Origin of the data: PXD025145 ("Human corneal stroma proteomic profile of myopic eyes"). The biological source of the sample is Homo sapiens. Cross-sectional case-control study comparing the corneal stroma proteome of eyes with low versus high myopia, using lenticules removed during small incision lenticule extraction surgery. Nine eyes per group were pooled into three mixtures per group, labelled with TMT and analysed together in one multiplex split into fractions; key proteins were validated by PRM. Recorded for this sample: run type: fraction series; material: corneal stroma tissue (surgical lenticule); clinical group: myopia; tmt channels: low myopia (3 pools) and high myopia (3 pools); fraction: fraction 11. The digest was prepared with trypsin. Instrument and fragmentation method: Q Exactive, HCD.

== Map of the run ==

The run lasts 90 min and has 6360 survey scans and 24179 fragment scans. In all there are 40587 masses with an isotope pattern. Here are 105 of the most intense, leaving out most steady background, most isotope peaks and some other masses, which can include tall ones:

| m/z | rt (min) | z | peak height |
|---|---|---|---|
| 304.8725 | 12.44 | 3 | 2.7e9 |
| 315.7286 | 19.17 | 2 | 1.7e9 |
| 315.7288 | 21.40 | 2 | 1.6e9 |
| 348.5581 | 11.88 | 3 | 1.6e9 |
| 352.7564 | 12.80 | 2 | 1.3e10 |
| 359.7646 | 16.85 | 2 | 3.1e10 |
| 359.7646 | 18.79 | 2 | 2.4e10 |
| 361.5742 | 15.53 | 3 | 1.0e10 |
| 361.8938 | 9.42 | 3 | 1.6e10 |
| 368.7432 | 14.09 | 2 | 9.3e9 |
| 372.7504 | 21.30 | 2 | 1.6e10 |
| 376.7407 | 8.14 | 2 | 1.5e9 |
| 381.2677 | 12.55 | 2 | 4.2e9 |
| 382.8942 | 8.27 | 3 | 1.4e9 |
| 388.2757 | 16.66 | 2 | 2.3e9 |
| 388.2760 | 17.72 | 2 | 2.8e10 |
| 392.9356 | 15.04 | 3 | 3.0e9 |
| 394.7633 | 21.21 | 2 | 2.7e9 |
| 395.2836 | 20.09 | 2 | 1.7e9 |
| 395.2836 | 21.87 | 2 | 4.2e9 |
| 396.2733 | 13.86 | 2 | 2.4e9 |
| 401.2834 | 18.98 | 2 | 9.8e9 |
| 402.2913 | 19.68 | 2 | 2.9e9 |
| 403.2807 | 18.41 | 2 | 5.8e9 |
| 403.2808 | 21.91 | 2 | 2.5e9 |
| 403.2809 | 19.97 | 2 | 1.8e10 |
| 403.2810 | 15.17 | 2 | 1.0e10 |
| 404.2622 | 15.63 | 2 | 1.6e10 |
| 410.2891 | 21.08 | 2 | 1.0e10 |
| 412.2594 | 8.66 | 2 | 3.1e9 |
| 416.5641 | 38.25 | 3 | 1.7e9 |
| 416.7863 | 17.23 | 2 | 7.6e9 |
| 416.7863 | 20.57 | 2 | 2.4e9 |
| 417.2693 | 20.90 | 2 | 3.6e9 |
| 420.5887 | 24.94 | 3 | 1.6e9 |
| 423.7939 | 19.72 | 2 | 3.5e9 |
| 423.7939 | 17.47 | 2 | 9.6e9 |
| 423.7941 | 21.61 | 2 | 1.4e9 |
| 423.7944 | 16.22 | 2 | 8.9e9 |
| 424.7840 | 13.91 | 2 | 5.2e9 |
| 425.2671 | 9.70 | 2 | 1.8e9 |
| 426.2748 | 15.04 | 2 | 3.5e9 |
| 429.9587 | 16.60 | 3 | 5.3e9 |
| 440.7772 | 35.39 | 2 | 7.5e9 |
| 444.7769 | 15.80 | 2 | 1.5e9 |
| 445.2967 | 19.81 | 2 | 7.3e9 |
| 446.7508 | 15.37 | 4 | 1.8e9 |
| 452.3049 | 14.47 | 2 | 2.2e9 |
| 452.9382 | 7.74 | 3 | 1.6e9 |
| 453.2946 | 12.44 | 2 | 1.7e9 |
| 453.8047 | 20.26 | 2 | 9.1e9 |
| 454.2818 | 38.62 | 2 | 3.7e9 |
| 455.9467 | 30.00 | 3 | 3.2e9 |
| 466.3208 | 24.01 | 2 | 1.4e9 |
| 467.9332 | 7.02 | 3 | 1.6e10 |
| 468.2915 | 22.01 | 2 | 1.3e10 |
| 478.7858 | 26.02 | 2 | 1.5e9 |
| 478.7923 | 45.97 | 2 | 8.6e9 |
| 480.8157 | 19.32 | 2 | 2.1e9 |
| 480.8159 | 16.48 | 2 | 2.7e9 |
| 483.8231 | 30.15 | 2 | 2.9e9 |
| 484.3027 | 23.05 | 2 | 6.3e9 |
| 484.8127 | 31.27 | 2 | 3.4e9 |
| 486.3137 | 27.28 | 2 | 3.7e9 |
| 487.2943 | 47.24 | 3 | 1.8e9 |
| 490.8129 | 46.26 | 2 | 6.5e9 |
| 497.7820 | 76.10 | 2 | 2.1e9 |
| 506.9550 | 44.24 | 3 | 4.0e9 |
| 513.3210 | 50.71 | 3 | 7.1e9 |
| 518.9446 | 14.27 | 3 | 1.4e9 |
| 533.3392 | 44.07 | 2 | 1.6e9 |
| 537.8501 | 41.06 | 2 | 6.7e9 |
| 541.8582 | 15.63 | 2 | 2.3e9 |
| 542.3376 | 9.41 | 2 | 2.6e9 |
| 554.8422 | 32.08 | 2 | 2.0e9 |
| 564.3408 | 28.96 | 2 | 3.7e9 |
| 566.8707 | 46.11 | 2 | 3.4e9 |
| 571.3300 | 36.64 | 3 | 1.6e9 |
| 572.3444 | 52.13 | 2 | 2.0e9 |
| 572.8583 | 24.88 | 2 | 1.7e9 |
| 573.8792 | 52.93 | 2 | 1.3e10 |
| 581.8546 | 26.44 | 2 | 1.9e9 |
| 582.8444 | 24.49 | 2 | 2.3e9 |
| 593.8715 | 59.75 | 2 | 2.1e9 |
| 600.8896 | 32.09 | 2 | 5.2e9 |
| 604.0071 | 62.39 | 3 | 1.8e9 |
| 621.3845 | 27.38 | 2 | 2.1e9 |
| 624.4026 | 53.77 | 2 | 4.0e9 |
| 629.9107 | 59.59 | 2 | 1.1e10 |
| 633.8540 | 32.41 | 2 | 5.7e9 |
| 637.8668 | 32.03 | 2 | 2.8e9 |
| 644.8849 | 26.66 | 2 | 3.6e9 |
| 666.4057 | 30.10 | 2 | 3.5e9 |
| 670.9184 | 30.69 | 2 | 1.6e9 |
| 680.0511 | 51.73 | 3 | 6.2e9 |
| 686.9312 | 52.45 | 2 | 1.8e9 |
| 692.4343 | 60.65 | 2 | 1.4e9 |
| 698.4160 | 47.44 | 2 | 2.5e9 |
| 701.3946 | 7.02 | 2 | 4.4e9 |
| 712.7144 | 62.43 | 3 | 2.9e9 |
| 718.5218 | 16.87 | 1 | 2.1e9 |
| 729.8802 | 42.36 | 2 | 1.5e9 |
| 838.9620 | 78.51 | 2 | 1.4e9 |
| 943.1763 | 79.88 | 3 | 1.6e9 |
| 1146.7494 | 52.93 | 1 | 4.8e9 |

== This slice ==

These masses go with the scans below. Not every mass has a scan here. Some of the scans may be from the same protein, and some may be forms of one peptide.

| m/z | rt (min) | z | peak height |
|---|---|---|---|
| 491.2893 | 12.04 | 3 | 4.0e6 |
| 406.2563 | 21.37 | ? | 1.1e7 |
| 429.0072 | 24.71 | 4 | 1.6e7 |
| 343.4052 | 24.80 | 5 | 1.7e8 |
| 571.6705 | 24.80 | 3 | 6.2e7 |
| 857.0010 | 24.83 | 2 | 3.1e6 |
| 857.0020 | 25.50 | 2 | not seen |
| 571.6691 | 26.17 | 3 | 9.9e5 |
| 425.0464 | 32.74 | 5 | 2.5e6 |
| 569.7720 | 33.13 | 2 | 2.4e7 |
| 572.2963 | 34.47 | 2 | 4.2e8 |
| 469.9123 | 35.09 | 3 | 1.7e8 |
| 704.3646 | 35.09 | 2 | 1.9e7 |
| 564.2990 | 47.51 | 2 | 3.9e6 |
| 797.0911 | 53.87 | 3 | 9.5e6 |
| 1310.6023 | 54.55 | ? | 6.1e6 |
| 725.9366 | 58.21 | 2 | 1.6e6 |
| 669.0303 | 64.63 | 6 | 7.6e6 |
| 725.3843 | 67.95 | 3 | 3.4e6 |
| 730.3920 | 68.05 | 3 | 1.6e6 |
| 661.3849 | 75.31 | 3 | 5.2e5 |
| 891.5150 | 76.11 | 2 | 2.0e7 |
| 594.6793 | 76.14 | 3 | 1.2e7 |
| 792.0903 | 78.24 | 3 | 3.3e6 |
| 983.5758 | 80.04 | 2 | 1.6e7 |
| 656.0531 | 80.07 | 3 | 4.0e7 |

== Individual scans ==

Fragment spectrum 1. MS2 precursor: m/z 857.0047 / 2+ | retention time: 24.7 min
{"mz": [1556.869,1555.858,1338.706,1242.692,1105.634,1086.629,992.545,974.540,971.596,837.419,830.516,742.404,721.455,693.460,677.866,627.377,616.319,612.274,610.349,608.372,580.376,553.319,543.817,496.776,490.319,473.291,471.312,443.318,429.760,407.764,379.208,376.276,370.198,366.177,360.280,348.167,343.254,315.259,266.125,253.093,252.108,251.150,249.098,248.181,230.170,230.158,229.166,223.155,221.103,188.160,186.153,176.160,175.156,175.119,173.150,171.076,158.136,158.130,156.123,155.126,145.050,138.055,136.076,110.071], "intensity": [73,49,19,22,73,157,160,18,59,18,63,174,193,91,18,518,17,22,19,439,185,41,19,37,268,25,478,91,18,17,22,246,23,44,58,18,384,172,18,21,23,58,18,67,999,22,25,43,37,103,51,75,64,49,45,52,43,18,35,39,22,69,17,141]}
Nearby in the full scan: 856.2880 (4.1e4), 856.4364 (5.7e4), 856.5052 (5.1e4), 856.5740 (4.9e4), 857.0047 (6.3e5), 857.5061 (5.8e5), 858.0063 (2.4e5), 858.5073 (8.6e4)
Top hit: [+229.1629]-LQHLHLDHNK[+229.1629], probability 0.99
From: Keratocan (KERA, O60938)
Fragment matches: immonium H (110.071) | internal-HL-28 (223.155) | cleaved tag (230.170) | internal-HL (251.150) | internal-HN (252.108) | internal-DH (253.093) | internal-QH (266.125) | a1 (315.259) | b1 (343.254) | internal-HLD (366.177) | y1 (376.276) | internal-QHL (379.208) | b5^2+ (429.760) | a2 (443.318) | b2 (471.312) | y2-17 (473.291) | y2 (490.319) | y6^2+ (496.776) | b7^2+ (543.817) | y7^2+ (553.319) | a3 (580.376) | b3 (608.372) | y3-17 (610.349) | y3 (627.377) | a4 (693.460) | b4 (721.455) | y4 (742.404) | b6 (971.596) | y6-18 (974.540) | y6 (992.545) | b7 (1086.629) | y7 (1105.634) | y8 (1242.692)

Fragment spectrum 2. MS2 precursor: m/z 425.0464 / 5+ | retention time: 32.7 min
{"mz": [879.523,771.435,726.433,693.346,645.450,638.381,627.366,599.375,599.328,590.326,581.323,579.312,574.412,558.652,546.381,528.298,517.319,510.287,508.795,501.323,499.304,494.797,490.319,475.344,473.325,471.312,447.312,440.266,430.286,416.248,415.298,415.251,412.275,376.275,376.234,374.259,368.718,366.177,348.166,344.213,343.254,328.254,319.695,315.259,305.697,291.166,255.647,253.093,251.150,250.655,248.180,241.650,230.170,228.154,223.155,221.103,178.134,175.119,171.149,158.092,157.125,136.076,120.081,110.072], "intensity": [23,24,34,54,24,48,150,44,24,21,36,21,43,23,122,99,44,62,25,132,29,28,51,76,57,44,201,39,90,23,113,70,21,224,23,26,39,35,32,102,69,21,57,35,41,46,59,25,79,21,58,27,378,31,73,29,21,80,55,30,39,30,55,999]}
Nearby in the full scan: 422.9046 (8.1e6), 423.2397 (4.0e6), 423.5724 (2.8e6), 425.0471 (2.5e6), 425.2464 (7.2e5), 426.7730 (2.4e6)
Against scan 1, this peptide measures about 408.20 Da heavier. Recurring here: that scan's b1, y1 and y2. Moved by the same mass: scan 1's b2 to 879.523 (b6 here).
Top hit: [+229.1629]-ISAHLQHLHLDHNK[+229.1629], probability 0.99
From: Keratocan (KERA, O60938)
Fragment matches: immonium H (110.072) | internal-HL-28 (223.155) | cleaved tag (230.170) | internal-HL (251.150) | internal-DH (253.093) | a1 (315.259) | b4^2+ (319.695) | b1 (343.254) | internal-HLD (366.177) | b5^2+ (376.234) | y1 (376.275) | b2-18 (412.275) | b2 (430.286) | b6^2+ (440.266) | a3 (473.325) | y2 (490.319) | b3 (501.323) | b7^2+ (508.795) | b4 (638.381) | b6 (879.523)

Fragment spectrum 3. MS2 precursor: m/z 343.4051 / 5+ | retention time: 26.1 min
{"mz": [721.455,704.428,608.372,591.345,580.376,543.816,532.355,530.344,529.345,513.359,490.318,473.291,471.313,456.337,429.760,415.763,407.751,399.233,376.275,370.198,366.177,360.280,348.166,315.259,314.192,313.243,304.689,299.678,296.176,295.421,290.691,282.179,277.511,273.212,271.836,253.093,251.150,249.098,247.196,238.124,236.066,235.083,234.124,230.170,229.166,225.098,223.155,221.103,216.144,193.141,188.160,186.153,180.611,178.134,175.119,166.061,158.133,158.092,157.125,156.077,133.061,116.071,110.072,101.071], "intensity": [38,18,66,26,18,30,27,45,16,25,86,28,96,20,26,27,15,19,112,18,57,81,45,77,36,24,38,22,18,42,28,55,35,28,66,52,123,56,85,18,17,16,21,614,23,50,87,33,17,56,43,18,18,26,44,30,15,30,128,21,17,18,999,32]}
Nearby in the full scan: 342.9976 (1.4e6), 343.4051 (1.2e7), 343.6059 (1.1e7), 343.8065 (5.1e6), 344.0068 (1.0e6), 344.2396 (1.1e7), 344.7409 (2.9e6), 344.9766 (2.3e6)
Same neutral mass as scan 1, at another charge. Recurring here: scan 1's b2, b3, b4, b5^2+, b7^2+, y1 and y2.
Top hit: [+229.1629]-LQHLHLDHNK[+229.1629], probability 0.99
From: Keratocan (KERA, O60938)
Fragment matches: immonium Q (101.071) | immonium H (110.072) | internal-HL-28 (223.155) | internal-DH-28 (225.098) | cleaved tag (230.170) | internal-HL (251.150) | internal-DH (253.093) | b3-17^2+ (296.176) | b3^2+ (304.689) | y3^2+ (314.192) | a1 (315.259) | internal-HLD (366.177) | y1 (376.275) | b5^2+ (429.760) | b2 (471.313) | y2-17 (473.291) | y2 (490.318) | b7^2+ (543.816) | a3 (580.376) | b3-17 (591.345) | b3 (608.372) | b4-17 (704.428) | b4 (721.455)

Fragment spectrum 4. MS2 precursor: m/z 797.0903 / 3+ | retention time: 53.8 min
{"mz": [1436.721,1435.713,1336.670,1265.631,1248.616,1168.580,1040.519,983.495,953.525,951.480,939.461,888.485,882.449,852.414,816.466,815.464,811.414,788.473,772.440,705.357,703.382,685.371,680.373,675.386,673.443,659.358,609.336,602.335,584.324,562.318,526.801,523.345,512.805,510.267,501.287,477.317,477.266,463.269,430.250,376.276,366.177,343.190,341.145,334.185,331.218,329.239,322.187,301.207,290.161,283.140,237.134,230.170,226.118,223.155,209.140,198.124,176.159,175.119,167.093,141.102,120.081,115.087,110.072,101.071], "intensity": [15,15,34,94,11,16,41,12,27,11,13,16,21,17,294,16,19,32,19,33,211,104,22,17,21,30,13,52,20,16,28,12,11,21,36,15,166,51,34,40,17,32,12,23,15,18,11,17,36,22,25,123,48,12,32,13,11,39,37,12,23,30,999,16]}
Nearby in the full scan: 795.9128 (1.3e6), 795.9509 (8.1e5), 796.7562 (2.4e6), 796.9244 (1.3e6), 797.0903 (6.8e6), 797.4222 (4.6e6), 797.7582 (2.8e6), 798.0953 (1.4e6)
Top hit: [+229.1629]-AEATTLHVAPQGTAMAVSTFR at M+1, probability 0.99
From: Complement component C8 gamma chain (C8G, P07360)
Fragment matches: immonium Q (101.071) | immonium H (110.072) | immonium F (120.081) | y1 (175.119) | internal-PQ-28 (198.124) | internal-HV-28 (209.140) | internal-PQ (226.118) | cleaved tag (230.170) | internal-HV (237.134) | internal-PQG (283.140) | b1 (301.207) | y2 (322.187) | b2 (430.250) | b7^2+ (477.266) | b3 (501.287) | y4 (510.267) | b8^2+ (526.801) | b9^2+ (562.318) | b4-18 (584.324) | b4 (602.335) | y5 (609.336) | a5 (675.386) | y6 (680.373) | b5-18 (685.371) | b5 (703.382) | a6 (788.473) | y7 (811.414) | b6 (816.466) | y8 (882.449) | b7 (953.525) | y9 (983.495) | y10 (1040.519) | y11 (1168.580) | y12 (1265.631) | y13 (1336.670)

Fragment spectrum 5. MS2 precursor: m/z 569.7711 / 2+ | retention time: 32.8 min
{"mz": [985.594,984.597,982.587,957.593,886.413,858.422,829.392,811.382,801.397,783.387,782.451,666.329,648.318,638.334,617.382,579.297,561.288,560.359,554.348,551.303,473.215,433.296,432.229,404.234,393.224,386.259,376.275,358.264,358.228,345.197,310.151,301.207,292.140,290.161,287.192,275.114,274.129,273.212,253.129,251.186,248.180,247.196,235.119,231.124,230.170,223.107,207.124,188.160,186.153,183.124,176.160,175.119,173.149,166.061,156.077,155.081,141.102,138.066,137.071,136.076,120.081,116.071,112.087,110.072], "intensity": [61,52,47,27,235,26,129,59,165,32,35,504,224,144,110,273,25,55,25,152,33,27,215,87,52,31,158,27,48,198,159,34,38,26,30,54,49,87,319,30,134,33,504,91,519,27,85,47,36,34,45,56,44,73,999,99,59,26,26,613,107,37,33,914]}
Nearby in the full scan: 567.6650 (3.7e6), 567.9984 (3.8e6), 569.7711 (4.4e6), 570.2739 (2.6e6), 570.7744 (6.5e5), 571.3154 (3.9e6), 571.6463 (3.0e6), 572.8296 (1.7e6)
Top hit: [+229.1629]-DSFSYGPH, probability 0.99
From: Keratocan (KERA, O60938)
Fragment matches: immonium H (110.072) | immonium F (120.081) | immonium Y (136.076) | y1-18 (138.066) | internal-GP (155.081) | y1 (156.077) | cleaved tag (230.170) | y2-18 (235.119) | y2 (253.129) | y3-18 (292.140) | y3 (310.151) | b1 (345.197) | a2 (404.234) | b2 (432.229) | y4 (473.215) | a3 (551.303) | b3-18 (561.288) | b3 (579.297) | a4 (638.334) | b4-18 (648.318) | b4 (666.329) | a5 (801.397) | b5-18 (811.382) | b5 (829.392) | a6 (858.422) | b6 (886.413)

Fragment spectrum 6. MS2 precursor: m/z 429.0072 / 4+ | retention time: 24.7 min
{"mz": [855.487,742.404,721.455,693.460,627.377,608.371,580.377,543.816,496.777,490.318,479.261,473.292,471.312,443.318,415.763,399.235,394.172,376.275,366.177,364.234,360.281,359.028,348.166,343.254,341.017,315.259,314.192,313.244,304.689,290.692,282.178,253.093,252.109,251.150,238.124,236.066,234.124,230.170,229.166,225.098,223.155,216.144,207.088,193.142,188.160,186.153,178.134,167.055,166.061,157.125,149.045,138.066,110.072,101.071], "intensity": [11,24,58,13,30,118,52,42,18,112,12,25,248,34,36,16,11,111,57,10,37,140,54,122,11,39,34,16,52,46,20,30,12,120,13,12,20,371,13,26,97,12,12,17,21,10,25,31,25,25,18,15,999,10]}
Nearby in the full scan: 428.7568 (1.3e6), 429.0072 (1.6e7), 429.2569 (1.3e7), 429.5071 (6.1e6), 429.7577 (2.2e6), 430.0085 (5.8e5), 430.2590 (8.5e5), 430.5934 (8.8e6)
Same neutral mass as scan 1, in a different charge state and at about the same time. Recurring here: scan 1's b3, b4, b7^2+, y1, y2, y3, y4 and y6^2+.
Top hit: [+229.1629]-LQHLHLDHNK[+229.1629], probability 0.90
From: Keratocan (KERA, O60938)
Fragment matches: immonium Q (101.071) | immonium H (110.072) | internal-HL-28 (223.155) | internal-DH-28 (225.098) | cleaved tag (230.170) | internal-HL (251.150) | internal-HN (252.109) | internal-DH (253.093) | b3^2+ (304.689) | y3^2+ (314.192) | a1 (315.259) | b1 (343.254) | internal-LHL (364.234) | internal-HLD (366.177) | y1 (376.275) | a2 (443.318) | b2 (471.312) | y2-17 (473.292) | internal-LHLD (479.261) | y2 (490.318) | y6^2+ (496.777) | b7^2+ (543.816) | a3 (580.377) | b3 (608.371) | y3 (627.377) | a4 (693.460) | b4 (721.455) | y4 (742.404) | y5 (855.487)

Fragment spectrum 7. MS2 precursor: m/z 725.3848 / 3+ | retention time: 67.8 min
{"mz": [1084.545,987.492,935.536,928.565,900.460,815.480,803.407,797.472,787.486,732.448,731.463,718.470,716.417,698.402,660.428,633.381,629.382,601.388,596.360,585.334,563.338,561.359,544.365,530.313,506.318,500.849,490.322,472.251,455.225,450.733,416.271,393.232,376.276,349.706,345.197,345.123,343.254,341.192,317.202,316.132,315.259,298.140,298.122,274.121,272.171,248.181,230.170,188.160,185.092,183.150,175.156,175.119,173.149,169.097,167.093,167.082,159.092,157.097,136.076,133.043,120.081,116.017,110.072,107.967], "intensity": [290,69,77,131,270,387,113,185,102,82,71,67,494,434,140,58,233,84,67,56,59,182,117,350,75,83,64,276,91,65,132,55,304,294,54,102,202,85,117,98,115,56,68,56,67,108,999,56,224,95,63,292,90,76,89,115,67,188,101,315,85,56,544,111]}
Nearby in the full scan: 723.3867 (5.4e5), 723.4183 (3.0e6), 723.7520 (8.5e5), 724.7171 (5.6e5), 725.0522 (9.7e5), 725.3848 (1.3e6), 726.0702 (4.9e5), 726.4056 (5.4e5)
Top hit: [+229.1629]-SVNVSVIC[+57.0215]PSPSMLPAER at M+2, probability 0.99
From: Keratocan (KERA, O60938)
Fragment matches: immonium C(cam) (133.043) | y1 (175.119) | cleaved tag (230.170) | internal-PSM-18 (298.122) | internal-PAE (298.140) | internal-PSM (316.132) | b1 (317.202) | internal-C[+57.0215]PS (345.123) | b2 (416.271) | y8^2+ (450.733) | y4-17 (455.225) | y4 (472.251) | b3 (530.313) | y5 (585.334) | a4 (601.388) | b4 (629.382) | b5-18 (698.402) | b5 (716.417) | a6 (787.486) | b6-18 (797.472) | y7 (803.407) | b6 (815.480) | y8 (900.460) | b7 (928.565) | y9 (987.492) | y10 (1084.545)

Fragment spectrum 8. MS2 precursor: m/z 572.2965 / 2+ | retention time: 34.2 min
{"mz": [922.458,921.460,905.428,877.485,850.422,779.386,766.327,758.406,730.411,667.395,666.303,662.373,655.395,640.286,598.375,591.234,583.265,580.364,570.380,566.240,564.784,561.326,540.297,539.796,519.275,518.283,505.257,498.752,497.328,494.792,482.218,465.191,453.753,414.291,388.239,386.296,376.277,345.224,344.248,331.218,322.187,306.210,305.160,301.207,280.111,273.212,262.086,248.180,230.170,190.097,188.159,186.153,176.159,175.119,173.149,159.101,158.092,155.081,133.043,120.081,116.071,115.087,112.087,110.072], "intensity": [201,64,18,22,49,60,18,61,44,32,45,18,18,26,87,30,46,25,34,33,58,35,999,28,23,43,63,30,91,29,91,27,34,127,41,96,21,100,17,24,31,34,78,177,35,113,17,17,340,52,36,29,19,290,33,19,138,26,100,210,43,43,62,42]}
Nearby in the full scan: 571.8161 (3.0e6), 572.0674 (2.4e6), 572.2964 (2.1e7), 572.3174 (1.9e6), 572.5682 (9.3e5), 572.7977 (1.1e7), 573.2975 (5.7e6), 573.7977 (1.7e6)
Top hit: [+229.1629]-ALM[+15.9949]TC[+57.0215]FR, probability 0.99
From: Keratocan (KERA, O60938)
Fragment matches: immonium R-17 (112.087) | immonium F (120.081) | immonium C(cam) (133.043) | y1-17 (158.092) | y1 (175.119) | cleaved tag (230.170) | a1 (273.212) | b1 (301.207) | y2-17 (305.160) | y2 (322.187) | a2 (386.296) | b2 (414.291) | y3-17 (465.191) | y3 (482.218) | b3-64 (497.328) | parent-64^2+ (540.297) | b3 (561.326) | y4-17 (566.240) | y4 (583.265) | b4-64 (598.375) | b4 (662.373) | y5-64 (666.303) | b5-64 (758.406) | y6-64 (779.386)

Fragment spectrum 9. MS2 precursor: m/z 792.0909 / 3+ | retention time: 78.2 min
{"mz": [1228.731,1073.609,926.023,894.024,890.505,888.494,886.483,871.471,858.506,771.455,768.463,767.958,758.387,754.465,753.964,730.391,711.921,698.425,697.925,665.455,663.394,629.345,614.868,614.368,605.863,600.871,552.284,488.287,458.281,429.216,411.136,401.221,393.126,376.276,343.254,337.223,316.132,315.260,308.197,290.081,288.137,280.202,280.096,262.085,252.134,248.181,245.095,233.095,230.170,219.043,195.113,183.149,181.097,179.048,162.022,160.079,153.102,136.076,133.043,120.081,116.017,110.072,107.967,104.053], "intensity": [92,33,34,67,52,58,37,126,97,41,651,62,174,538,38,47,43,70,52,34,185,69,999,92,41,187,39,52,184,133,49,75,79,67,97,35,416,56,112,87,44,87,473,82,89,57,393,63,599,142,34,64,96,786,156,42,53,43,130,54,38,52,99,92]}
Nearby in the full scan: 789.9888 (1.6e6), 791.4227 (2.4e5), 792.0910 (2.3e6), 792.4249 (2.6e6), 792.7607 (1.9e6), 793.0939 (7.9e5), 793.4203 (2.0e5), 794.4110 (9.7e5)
Top hit: [+229.1629]-LDGNEIK[+229.1629]PPIPM[+15.9949]ALMTC[+57.0215], probability 0.75; alternatively [+229.1629]-LDGNEIK[+229.1629]PPIP[+15.9949]MALMTC[+57.0215], probability 0.25
The doubt is over which residue is modified.
From: Keratocan (KERA, O60938)
Fragment matches for the leading candidate: immonium M (104.053) | immonium C(cam) (133.043) | y1 (179.048) | internal-PP (195.113) | cleaved tag (230.170) | internal-MT (233.095) | internal-PM[+15.9949] (245.095) | y2-18 (262.085) | y2 (280.096) | internal-PPI (308.197) | a1 (315.260) | internal-PM[+15.9949]A (316.132) | b1 (343.254) | y3-18 (393.126) | y3 (411.136) | internal-IPM[+15.9949]A (429.216) | b2 (458.281) | internal-PPIPM[+15.9949] (552.284) | b7-18^2+ (605.863) | b7^2+ (614.868) | b4 (629.345) | b8^2+ (663.394) | internal-IK[+229.1629]PP (665.455) | b9^2+ (711.921) | a5 (730.391) | b5 (758.387) | b10^2+ (768.463) | b6 (871.471) | b12^2+ (890.505) | b13^2+ (926.023) | b7 (1228.731)

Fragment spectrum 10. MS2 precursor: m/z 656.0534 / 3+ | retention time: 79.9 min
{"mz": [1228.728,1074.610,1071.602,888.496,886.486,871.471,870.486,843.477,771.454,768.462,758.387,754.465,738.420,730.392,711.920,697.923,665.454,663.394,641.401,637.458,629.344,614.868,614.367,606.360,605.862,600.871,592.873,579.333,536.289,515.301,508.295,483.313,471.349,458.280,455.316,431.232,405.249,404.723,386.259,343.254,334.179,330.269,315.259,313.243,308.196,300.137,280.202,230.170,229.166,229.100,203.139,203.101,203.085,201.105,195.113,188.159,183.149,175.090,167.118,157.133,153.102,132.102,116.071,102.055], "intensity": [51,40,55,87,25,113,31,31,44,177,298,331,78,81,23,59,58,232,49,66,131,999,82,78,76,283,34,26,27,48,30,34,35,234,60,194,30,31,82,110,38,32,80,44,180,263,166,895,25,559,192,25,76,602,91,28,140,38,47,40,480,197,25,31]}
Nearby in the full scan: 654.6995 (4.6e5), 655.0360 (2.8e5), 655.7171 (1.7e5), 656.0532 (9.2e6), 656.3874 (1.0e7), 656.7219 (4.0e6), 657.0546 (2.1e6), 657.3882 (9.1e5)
Top hit: [+229.1629]-LDGNEIK[+229.1629]PPIPMAL, probability 0.99
From: Keratocan (KERA, O60938)
Fragment matches: immonium E (102.055) | y1 (132.102) | y2 (203.139) | cleaved tag (230.170) | internal-PMA (300.137) | internal-PPI (308.196) | a1 (315.259) | y3 (334.179) | b1 (343.254) | internal-PPIP (405.249) | y4 (431.232) | b2 (458.280) | b3 (515.301) | internal-PPIPM (536.289) | b7-18^2+ (605.862) | b7-17^2+ (606.360) | b7^2+ (614.868) | b4 (629.344) | b8^2+ (663.394) | internal-IK[+229.1629]PP (665.454) | b9^2+ (711.920) | a5 (730.392) | y7 (738.420) | b5 (758.387) | b10^2+ (768.462) | a6 (843.477) | b6 (871.471) | b7 (1228.728)

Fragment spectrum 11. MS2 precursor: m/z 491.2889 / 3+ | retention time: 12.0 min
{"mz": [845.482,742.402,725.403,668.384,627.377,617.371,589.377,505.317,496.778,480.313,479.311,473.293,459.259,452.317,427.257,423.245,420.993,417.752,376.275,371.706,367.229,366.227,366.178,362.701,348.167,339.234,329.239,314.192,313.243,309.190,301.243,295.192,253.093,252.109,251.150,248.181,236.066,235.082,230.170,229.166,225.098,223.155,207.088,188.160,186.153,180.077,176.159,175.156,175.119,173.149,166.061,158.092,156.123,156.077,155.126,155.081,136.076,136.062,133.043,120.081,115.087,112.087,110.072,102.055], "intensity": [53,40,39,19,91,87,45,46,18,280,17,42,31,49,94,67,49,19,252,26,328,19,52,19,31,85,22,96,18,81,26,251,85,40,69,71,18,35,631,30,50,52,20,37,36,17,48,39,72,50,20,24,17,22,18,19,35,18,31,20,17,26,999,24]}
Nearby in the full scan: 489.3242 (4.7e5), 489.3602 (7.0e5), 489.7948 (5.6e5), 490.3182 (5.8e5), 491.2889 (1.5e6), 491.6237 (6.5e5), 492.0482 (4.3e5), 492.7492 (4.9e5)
Relative to scan 3, the neutral mass is about 241.14 Da lighter. Shared peaks include that scan's y1 and y3^2+. Moved by the same mass, divided by the ion's charge: scan 3's b3 to 367.229 (b1 here), b4 to 480.313 (b2 here), b5^2+ to 309.190 (b3^2+ here), b7^2+ to 423.245 (b5^2+ here).
Top hit: [+229.1629]-HLHLDHNK[+229.1629], probability 0.98
From: Keratocan (KERA, O60938)
Fragment matches: immonium H (110.072) | internal-LH-28 (223.155) | internal-DH-28 (225.098) | cleaved tag (230.170) | internal-LH (251.150) | internal-HN (252.109) | internal-DH (253.093) | b3^2+ (309.190) | y3^2+ (314.192) | a1 (339.234) | y4-18^2+ (362.701) | internal-HLD (366.178) | b1 (367.229) | y4^2+ (371.706) | y1 (376.275) | b5^2+ (423.245) | a2 (452.317) | y2-17 (473.293) | b2 (480.313) | y6^2+ (496.778) | a3 (589.377) | b3 (617.371) | y3 (627.377) | y4 (742.402) | b5 (845.482)

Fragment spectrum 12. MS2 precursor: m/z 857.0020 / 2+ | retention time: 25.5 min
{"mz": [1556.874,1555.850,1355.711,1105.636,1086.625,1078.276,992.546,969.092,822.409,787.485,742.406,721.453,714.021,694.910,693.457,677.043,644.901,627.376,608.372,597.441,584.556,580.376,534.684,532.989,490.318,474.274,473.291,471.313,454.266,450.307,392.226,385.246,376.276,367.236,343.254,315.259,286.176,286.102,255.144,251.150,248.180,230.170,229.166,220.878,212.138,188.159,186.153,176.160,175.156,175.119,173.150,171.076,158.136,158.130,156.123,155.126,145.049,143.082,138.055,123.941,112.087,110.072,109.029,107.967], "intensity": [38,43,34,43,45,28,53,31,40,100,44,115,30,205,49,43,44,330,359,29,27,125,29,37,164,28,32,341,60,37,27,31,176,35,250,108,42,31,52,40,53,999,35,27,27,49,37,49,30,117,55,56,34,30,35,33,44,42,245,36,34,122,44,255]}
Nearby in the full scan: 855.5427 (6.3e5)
The same neutral mass as scan 3, at another charge. The peaks in common include that scan's b2, b3, b4, y1 and y2.
Top hit: [+229.1629]-LQHLHLDHNK[+229.1629], probability 0.99
From: Keratocan (KERA, O60938)
Fragment matches: immonium H (110.072) | cleaved tag (230.170) | a1 (315.259) | b1 (343.254) | y1 (376.276) | b2 (471.313) | y2-17 (473.291) | y2 (490.318) | a3 (580.376) | b3 (608.372) | y3 (627.376) | a4 (693.457) | b4 (721.453) | y4 (742.406) | y6 (992.546) | b7 (1086.625) | y7 (1105.636)

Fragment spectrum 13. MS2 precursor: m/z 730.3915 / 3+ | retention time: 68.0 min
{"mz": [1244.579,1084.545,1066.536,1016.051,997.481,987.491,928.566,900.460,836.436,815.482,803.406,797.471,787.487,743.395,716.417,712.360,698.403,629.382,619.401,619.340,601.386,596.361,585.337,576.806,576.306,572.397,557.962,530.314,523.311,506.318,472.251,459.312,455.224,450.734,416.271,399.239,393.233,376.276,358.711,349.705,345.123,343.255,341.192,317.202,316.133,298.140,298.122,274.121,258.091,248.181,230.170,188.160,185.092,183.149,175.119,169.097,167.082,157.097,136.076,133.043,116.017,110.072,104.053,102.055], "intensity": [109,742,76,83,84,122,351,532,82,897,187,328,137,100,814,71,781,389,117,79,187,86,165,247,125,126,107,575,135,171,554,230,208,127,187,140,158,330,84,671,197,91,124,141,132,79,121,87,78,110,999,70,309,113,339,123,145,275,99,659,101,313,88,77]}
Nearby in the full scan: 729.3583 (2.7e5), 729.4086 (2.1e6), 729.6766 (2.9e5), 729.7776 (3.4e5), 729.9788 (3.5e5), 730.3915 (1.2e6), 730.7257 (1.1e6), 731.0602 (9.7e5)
Top hit: [+229.1629]-SVNVSVIC[+57.0215]P[+15.9949]SPSMLPAER at M+1, probability 0.90
From: Keratocan (KERA, O60938)
Fragment matches: immonium E (102.055) | immonium M (104.053) | immonium C(cam) (133.043) | internal-SP-28 (157.097) | internal-SP-18 (167.082) | internal-PA (169.097) | y1 (175.119) | internal-SP (185.092) | cleaved tag (230.170) | internal-IC[+57.0215] (274.121) | internal-PSM-18 (298.122) | internal-P[+15.9949]SP (298.140) | internal-PSM (316.133) | b1 (317.202) | b2 (416.271) | y8^2+ (450.734) | y4-17 (455.224) | y4 (472.251) | b3 (530.314) | y5 (585.337) | a4 (601.386) | b4 (629.382) | b5-18 (698.403) | b5 (716.417) | a6 (787.487) | b6-18 (797.471) | y7 (803.406) | b6 (815.482) | y8 (900.460) | b7 (928.566) | y9 (987.491)

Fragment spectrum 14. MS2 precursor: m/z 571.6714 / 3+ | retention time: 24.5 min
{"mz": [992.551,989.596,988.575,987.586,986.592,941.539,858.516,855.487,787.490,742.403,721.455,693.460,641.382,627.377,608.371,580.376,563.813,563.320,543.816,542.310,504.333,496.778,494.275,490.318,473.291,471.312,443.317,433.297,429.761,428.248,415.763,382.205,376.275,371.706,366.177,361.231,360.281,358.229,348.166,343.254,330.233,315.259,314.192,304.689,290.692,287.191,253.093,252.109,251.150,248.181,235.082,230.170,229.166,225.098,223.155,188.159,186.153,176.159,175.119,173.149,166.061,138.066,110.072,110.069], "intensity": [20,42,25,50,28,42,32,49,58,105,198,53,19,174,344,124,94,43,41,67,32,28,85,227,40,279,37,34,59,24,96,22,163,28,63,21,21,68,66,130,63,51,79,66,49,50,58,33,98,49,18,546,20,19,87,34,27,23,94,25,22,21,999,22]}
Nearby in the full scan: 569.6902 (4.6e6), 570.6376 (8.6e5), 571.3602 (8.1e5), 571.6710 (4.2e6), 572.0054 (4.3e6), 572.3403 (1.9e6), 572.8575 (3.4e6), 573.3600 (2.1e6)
Same neutral mass as scan 1, in a different charge state and at about the same time. The peaks in common include scan 1's b5^2+, b7^2+, y1, y2, y3, y4, y6 and y6^2+.
Top hit: [+229.1629]-LQHLHLDHNK[+229.1629], probability 0.99
From: Keratocan (KERA, O60938)
Fragment matches: immonium H (110.072) | internal-HL-28 (223.155) | internal-DH-28 (225.098) | cleaved tag (230.170) | internal-HL (251.150) | internal-HN (252.109) | internal-DH (253.093) | b3^2+ (304.689) | y3^2+ (314.192) | a1 (315.259) | b1 (343.254) | b4^2+ (361.231) | internal-HLD (366.177) | y4^2+ (371.706) | y1 (376.275) | y5^2+ (428.248) | b5^2+ (429.761) | a2 (443.317) | b2 (471.312) | y2-17 (473.291) | y2 (490.318) | y6^2+ (496.778) | b7^2+ (543.816) | a3 (580.376) | b3 (608.371) | y3 (627.377) | a4 (693.460) | b4 (721.455) | y4 (742.403) | y5 (855.487) | b5 (858.516) | y6 (992.551)

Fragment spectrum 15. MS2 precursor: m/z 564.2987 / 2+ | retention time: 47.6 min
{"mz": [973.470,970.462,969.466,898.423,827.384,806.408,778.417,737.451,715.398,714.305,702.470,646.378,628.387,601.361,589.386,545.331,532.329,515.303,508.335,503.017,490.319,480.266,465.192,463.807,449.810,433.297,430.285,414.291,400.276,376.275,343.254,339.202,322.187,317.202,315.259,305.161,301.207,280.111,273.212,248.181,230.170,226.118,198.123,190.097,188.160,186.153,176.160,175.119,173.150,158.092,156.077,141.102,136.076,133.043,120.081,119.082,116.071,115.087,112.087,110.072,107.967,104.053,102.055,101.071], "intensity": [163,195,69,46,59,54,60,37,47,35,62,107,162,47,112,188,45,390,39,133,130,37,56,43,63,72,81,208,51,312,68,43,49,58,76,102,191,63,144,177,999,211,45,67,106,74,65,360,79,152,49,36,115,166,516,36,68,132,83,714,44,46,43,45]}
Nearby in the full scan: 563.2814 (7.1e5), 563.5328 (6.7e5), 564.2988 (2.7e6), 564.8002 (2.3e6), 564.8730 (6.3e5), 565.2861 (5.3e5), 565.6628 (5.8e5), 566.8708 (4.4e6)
Relative to scan 8, this peptide measures about 16.00 Da lighter. The peaks in common include that scan's b1, b2, y1 and y2. Shifted by that mass: scan 8's b3 to 545.331, b4 to 646.378.
Top hit: [+229.1629]-ALMTC[+57.0215]FR, probability 0.99
From: Keratocan (KERA, O60938)
Fragment matches: immonium M (104.053) | immonium R-17 (112.087) | immonium F (120.081) | immonium C(cam) (133.043) | y1-17 (158.092) | y1 (175.119) | cleaved tag (230.170) | a1 (273.212) | b1 (301.207) | y2-17 (305.161) | y2 (322.187) | b2 (414.291) | y3-17 (465.192) | b3 (545.331) | b4 (646.378) | y5 (714.305) | a5 (778.417) | b5 (806.408) | y6 (827.384)

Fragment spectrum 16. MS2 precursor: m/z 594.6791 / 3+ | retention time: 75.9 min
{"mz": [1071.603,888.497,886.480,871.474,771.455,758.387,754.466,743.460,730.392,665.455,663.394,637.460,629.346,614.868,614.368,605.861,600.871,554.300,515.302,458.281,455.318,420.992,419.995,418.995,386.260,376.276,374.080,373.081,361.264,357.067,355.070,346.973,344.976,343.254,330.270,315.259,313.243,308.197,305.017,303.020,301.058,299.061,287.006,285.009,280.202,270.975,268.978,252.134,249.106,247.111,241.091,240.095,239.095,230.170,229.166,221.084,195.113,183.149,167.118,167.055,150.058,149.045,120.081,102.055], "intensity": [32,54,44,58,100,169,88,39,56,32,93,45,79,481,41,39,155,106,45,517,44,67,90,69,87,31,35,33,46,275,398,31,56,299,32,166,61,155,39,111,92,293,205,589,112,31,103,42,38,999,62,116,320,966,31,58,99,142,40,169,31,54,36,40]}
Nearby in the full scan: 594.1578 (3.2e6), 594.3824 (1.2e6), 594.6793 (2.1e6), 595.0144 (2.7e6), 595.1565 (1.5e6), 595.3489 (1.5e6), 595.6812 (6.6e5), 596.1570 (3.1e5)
Against scan 10, this peptide measures about 184.12 Da lighter. The peaks in common include scan 10's b1, b2, b3, b4, b5, b6, b7^2+ and b8^2+. Moved by the same mass: scan 10's y3 to 150.058 (y1 here), y4 to 247.111 (y2 here), y7 to 554.300 (y5 here).
Top hit: [+229.1629]-LDGNEIK[+229.1629]PPIPM, probability 0.99
From: Keratocan (KERA, O60938)
Fragment matches: immonium E (102.055) | y1 (150.058) | cleaved tag (230.170) | y2 (247.111) | internal-PPI (308.197) | a1 (315.259) | b1 (343.254) | b2 (458.281) | b3 (515.302) | y5 (554.300) | b7-18^2+ (605.861) | b7^2+ (614.868) | b4 (629.346) | b8^2+ (663.394) | internal-IK[+229.1629]PP (665.455) | a5 (730.392) | b5 (758.387) | b6 (871.474)

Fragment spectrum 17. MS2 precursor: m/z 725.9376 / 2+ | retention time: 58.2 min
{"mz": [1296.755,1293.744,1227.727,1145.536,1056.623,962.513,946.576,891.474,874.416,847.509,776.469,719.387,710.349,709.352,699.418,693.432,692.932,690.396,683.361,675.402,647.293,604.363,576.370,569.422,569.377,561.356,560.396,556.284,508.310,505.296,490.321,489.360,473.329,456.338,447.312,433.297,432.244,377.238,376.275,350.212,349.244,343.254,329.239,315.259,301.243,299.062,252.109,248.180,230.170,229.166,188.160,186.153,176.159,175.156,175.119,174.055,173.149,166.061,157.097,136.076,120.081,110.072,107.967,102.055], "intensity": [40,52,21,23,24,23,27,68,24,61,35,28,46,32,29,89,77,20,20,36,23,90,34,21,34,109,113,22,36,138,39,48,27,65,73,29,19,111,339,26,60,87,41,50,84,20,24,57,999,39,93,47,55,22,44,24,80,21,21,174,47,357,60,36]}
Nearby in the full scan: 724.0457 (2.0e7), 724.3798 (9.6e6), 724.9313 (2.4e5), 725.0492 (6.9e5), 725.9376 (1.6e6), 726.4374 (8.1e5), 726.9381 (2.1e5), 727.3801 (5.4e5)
Top hit: [+229.1629]-FQVATDALK[+229.1629], probability 0.90
From: Nuclear mitotic apparatus protein 1 (NUMA1, Q14980)
Fragment matches: immonium F (120.081) | cleaved tag (230.170) | a1 (349.244) | y1 (376.275) | b1 (377.238) | y2 (489.360) | b2 (505.296) | y3 (560.396) | a3 (576.370) | b3 (604.363) | b4 (675.402) | y5 (776.469) | y6 (847.509) | b6 (891.474) | y7 (946.576) | b7 (962.513) | y8-18 (1056.623)

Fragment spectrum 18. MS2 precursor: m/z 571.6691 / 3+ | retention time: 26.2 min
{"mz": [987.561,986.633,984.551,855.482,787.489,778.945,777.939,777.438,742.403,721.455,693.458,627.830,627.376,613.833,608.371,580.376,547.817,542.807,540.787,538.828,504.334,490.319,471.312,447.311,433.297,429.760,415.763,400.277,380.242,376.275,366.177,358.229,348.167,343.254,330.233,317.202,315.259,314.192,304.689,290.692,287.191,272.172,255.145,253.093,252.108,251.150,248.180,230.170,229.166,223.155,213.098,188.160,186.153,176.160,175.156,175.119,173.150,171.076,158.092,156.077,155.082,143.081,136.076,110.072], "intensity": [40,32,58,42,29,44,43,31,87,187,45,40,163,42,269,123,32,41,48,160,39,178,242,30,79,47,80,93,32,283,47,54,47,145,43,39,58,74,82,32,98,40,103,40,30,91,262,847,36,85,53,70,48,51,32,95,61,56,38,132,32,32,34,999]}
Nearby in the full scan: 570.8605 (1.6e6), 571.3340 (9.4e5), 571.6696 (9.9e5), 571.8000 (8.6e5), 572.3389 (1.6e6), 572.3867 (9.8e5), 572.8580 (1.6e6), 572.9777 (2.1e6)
The same neutral mass as scan 3, at another charge and at about the same time. The peaks in common include scan 3's b2, b3, b3^2+, b4, b5^2+, y1, y2 and y3^2+.
Top hit: [+229.1629]-LQHLHLDHNK[+229.1629], probability 0.99
From: Keratocan (KERA, O60938)
Fragment matches: immonium H (110.072) | internal-HL-28 (223.155) | cleaved tag (230.170) | internal-HL (251.150) | internal-HN (252.108) | internal-DH (253.093) | b3^2+ (304.689) | y3^2+ (314.192) | a1 (315.259) | b1 (343.254) | internal-HLD (366.177) | y1 (376.275) | b5^2+ (429.760) | b2 (471.312) | y2 (490.319) | a3 (580.376) | b3 (608.371) | y3 (627.376) | a4 (693.458) | b4 (721.455) | y4 (742.403) | y5 (855.482)

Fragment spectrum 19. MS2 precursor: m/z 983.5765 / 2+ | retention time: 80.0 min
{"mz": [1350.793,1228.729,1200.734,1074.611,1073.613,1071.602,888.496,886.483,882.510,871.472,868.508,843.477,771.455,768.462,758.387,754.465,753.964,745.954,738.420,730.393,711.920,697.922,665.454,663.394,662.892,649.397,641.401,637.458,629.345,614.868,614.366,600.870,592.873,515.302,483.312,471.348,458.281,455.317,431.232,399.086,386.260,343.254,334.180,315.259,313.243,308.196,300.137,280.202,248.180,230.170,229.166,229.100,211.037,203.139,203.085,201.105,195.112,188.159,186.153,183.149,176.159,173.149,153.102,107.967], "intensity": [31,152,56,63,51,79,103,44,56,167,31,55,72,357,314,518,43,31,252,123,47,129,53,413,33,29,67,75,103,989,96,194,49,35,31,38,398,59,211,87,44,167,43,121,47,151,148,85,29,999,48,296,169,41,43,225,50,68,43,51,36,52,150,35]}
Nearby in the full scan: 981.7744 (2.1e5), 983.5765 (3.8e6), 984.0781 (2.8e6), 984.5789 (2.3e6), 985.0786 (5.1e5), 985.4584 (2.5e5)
Same neutral mass as scan 10, in a different charge state and at about the same time. The peaks in common include scan 10's b7^2+, b8^2+, b9^2+, b10^2+, y2, y3, y4 and y7.
Top hit: [+229.1629]-LDGNEIK[+229.1629]PPIPMAL, probability 0.99
From: Keratocan (KERA, O60938)
Fragment matches: internal-PP (195.112) | internal-PM-28 (201.105) | internal-MA (203.085) | y2 (203.139) | internal-PM (229.100) | cleaved tag (230.170) | internal-PMA (300.137) | internal-PPI (308.196) | a1 (315.259) | y3 (334.180) | b1 (343.254) | y4 (431.232) | internal-K[+229.1629]P (455.317) | b2 (458.281) | internal-IK[+229.1629] (471.348) | b3 (515.302) | b7^2+ (614.868) | b4 (629.345) | b8^2+ (663.394) | internal-IK[+229.1629]PP (665.454) | b9^2+ (711.920) | a5 (730.393) | y7 (738.420) | b5 (758.387) | b10^2+ (768.462) | a6 (843.477) | b6 (871.472) | b12^2+ (882.510) | a7 (1200.734) | b7 (1228.729)

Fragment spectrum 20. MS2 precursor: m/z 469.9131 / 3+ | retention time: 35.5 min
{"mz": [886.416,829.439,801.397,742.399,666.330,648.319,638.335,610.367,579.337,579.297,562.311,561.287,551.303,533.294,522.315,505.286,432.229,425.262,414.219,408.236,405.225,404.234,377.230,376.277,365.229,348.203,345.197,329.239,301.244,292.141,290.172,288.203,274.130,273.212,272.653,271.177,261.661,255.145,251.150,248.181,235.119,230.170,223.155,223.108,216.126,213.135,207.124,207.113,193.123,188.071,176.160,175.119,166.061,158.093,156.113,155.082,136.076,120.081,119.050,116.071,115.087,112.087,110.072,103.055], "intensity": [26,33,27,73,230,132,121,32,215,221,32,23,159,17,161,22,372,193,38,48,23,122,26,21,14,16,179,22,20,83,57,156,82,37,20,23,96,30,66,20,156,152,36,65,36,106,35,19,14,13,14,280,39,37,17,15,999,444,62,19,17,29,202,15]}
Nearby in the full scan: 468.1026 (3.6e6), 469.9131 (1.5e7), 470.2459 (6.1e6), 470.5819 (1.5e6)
Compared with scan 5, this peptide measures about 269.19 Da heavier. The peaks in common include scan 5's b1, b2, b3, b4 and b6. Moved by the same mass: scan 5's y1 to 425.262 (y3 here), y2 to 522.315 (y4 here), y3 to 579.337 (y5 here), y4 to 742.399 (y6 here).
Top hit: [+229.1629]-DSFSYGPHLR, probability 0.99
From: Keratocan (KERA, O60938)
Fragment matches: immonium H (110.072) | immonium R-17 (112.087) | immonium F (120.081) | immonium Y (136.076) | internal-GP (155.082) | y1-17 (158.093) | y1 (175.119) | internal-PH-28 (207.124) | y3^2+ (213.135) | internal-HL-28 (223.155) | cleaved tag (230.170) | internal-PH (235.119) | internal-HL (251.150) | y4^2+ (261.661) | y2-17 (271.177) | y2 (288.203) | y5^2+ (290.172) | internal-GPH (292.141) | b1 (345.197) | internal-PHL (348.203) | a2 (404.234) | internal-GPHL (405.225) | y3-17 (408.236) | b2-18 (414.219) | y3 (425.262) | b2 (432.229) | y4-17 (505.286) | y4 (522.315) | a3 (551.303) | b3-18 (561.287) | y5-17 (562.311) | b3 (579.297) | y5 (579.337) | a4 (638.335) | b4-18 (648.319) | b4 (666.330) | y6 (742.399) | y7 (829.439) | b6 (886.416)

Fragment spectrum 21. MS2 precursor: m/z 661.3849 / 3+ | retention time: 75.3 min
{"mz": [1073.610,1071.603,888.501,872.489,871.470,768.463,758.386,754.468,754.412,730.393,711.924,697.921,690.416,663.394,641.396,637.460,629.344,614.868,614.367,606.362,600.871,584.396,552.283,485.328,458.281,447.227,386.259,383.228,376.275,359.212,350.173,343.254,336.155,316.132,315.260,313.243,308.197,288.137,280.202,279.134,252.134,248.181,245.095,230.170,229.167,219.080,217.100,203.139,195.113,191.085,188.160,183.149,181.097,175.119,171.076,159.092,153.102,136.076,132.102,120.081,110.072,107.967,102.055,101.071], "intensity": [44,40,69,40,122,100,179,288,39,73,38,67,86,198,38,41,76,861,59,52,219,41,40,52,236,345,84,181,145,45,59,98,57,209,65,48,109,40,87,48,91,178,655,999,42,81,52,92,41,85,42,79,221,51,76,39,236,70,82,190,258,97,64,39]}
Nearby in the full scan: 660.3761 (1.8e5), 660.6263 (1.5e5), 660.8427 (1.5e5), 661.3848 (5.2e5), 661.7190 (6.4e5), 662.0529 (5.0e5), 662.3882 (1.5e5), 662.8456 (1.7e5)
Relative to scan 19, the neutral mass is about 15.99 Da heavier. The peaks in common include scan 19's b4, b5, b6, b7^2+, b8^2+, b9^2+, b10^2+ and y2. Moved by the same mass: scan 19's y3 to 350.173, y4 to 447.227, y7 to 754.412.
Top hit: [+229.1629]-LDGNEIK[+229.1629]PPIPM[+15.9949]AL, probability 0.85; alternatively [+229.1629]-LDGNEIK[+229.1629]PPIP[+15.9949]MAL, probability 0.15
The doubt is over which residue is modified.
From: Keratocan (KERA, O60938)
Fragment matches for the leading candidate: immonium E (102.055) | y1 (132.102) | y2 (203.139) | cleaved tag (230.170) | internal-PPI (308.197) | a1 (315.260) | internal-PM[+15.9949]A (316.132) | b1 (343.254) | y3 (350.173) | y4-64 (383.228) | y4 (447.227) | b2 (458.281) | internal-PPIPM[+15.9949] (552.283) | b7^2+ (614.868) | b4 (629.344) | b8^2+ (663.394) | y7-64 (690.416) | b9^2+ (711.924) | a5 (730.393) | y7 (754.412) | b5 (758.386) | b10^2+ (768.463) | b6 (871.470)

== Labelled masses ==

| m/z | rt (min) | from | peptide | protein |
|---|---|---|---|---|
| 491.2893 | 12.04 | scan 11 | [+229.1629]-HLHLDHNK[+229.1629] | KERA |
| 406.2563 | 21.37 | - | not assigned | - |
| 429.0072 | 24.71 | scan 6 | [+229.1629]-LQHLHLDHNK[+229.1629] | KERA |
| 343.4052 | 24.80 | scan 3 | [+229.1629]-LQHLHLDHNK[+229.1629] | KERA |
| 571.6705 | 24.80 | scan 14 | [+229.1629]-LQHLHLDHNK[+229.1629] | KERA |
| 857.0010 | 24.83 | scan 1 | [+229.1629]-LQHLHLDHNK[+229.1629] | KERA |
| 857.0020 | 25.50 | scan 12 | [+229.1629]-LQHLHLDHNK[+229.1629] | KERA |
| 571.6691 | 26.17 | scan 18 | [+229.1629]-LQHLHLDHNK[+229.1629] | KERA |
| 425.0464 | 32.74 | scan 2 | [+229.1629]-ISAHLQHLHLDHNK[+229.1629] | KERA |
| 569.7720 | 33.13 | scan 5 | [+229.1629]-DSFSYGPH | KERA |
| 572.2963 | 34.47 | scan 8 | [+229.1629]-ALM[+15.9949]TC[+57.0215]FR | KERA |
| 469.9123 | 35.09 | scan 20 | [+229.1629]-DSFSYGPHLR | KERA |
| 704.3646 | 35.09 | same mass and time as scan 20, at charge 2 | [+229.1629]-DSFSYGPHLR | KERA |
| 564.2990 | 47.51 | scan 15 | [+229.1629]-ALMTC[+57.0215]FR | KERA |
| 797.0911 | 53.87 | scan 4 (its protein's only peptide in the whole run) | [+229.1629]-AEATTLHVAPQGTAMAVSTFR at M+1 | C8G (rests on one peptide) |
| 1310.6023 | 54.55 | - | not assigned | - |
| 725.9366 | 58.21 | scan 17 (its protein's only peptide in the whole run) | [+229.1629]-FQVATDALK[+229.1629] | NUMA1 (rests on one peptide) |
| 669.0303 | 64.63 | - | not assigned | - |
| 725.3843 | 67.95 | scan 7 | [+229.1629]-SVNVSVIC[+57.0215]PSPSMLPAER at M+2 | KERA |
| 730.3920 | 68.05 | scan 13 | [+229.1629]-SVNVSVIC[+57.0215]P[+15.9949]SPSMLPAER at M+1 | KERA |
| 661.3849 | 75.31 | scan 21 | [+229.1629]-LDGNEIK[+229.1629]PPIPM[+15.9949]AL (site uncertain) | KERA |
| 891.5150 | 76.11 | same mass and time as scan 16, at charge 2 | [+229.1629]-LDGNEIK[+229.1629]PPIPM | KERA |
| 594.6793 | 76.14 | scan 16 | [+229.1629]-LDGNEIK[+229.1629]PPIPM | KERA |
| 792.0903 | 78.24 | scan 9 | [+229.1629]-LDGNEIK[+229.1629]PPIPM[+15.9949]ALMTC[+57.0215] (site uncertain) | KERA |
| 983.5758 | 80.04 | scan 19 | [+229.1629]-LDGNEIK[+229.1629]PPIPMAL | KERA |
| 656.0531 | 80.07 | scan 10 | [+229.1629]-LDGNEIK[+229.1629]PPIPMAL | KERA |

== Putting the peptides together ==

- Scans 1, 2, 3, 5, 6, 7, 8, 9, 10, 11, 12, 13, 14, 15, 16, 18, 19, 20 and 21: 10 peptides of Keratocan (KERA, O60938). These scans cover residues 280-293, 296-323 and 327-345 of its 352 residues.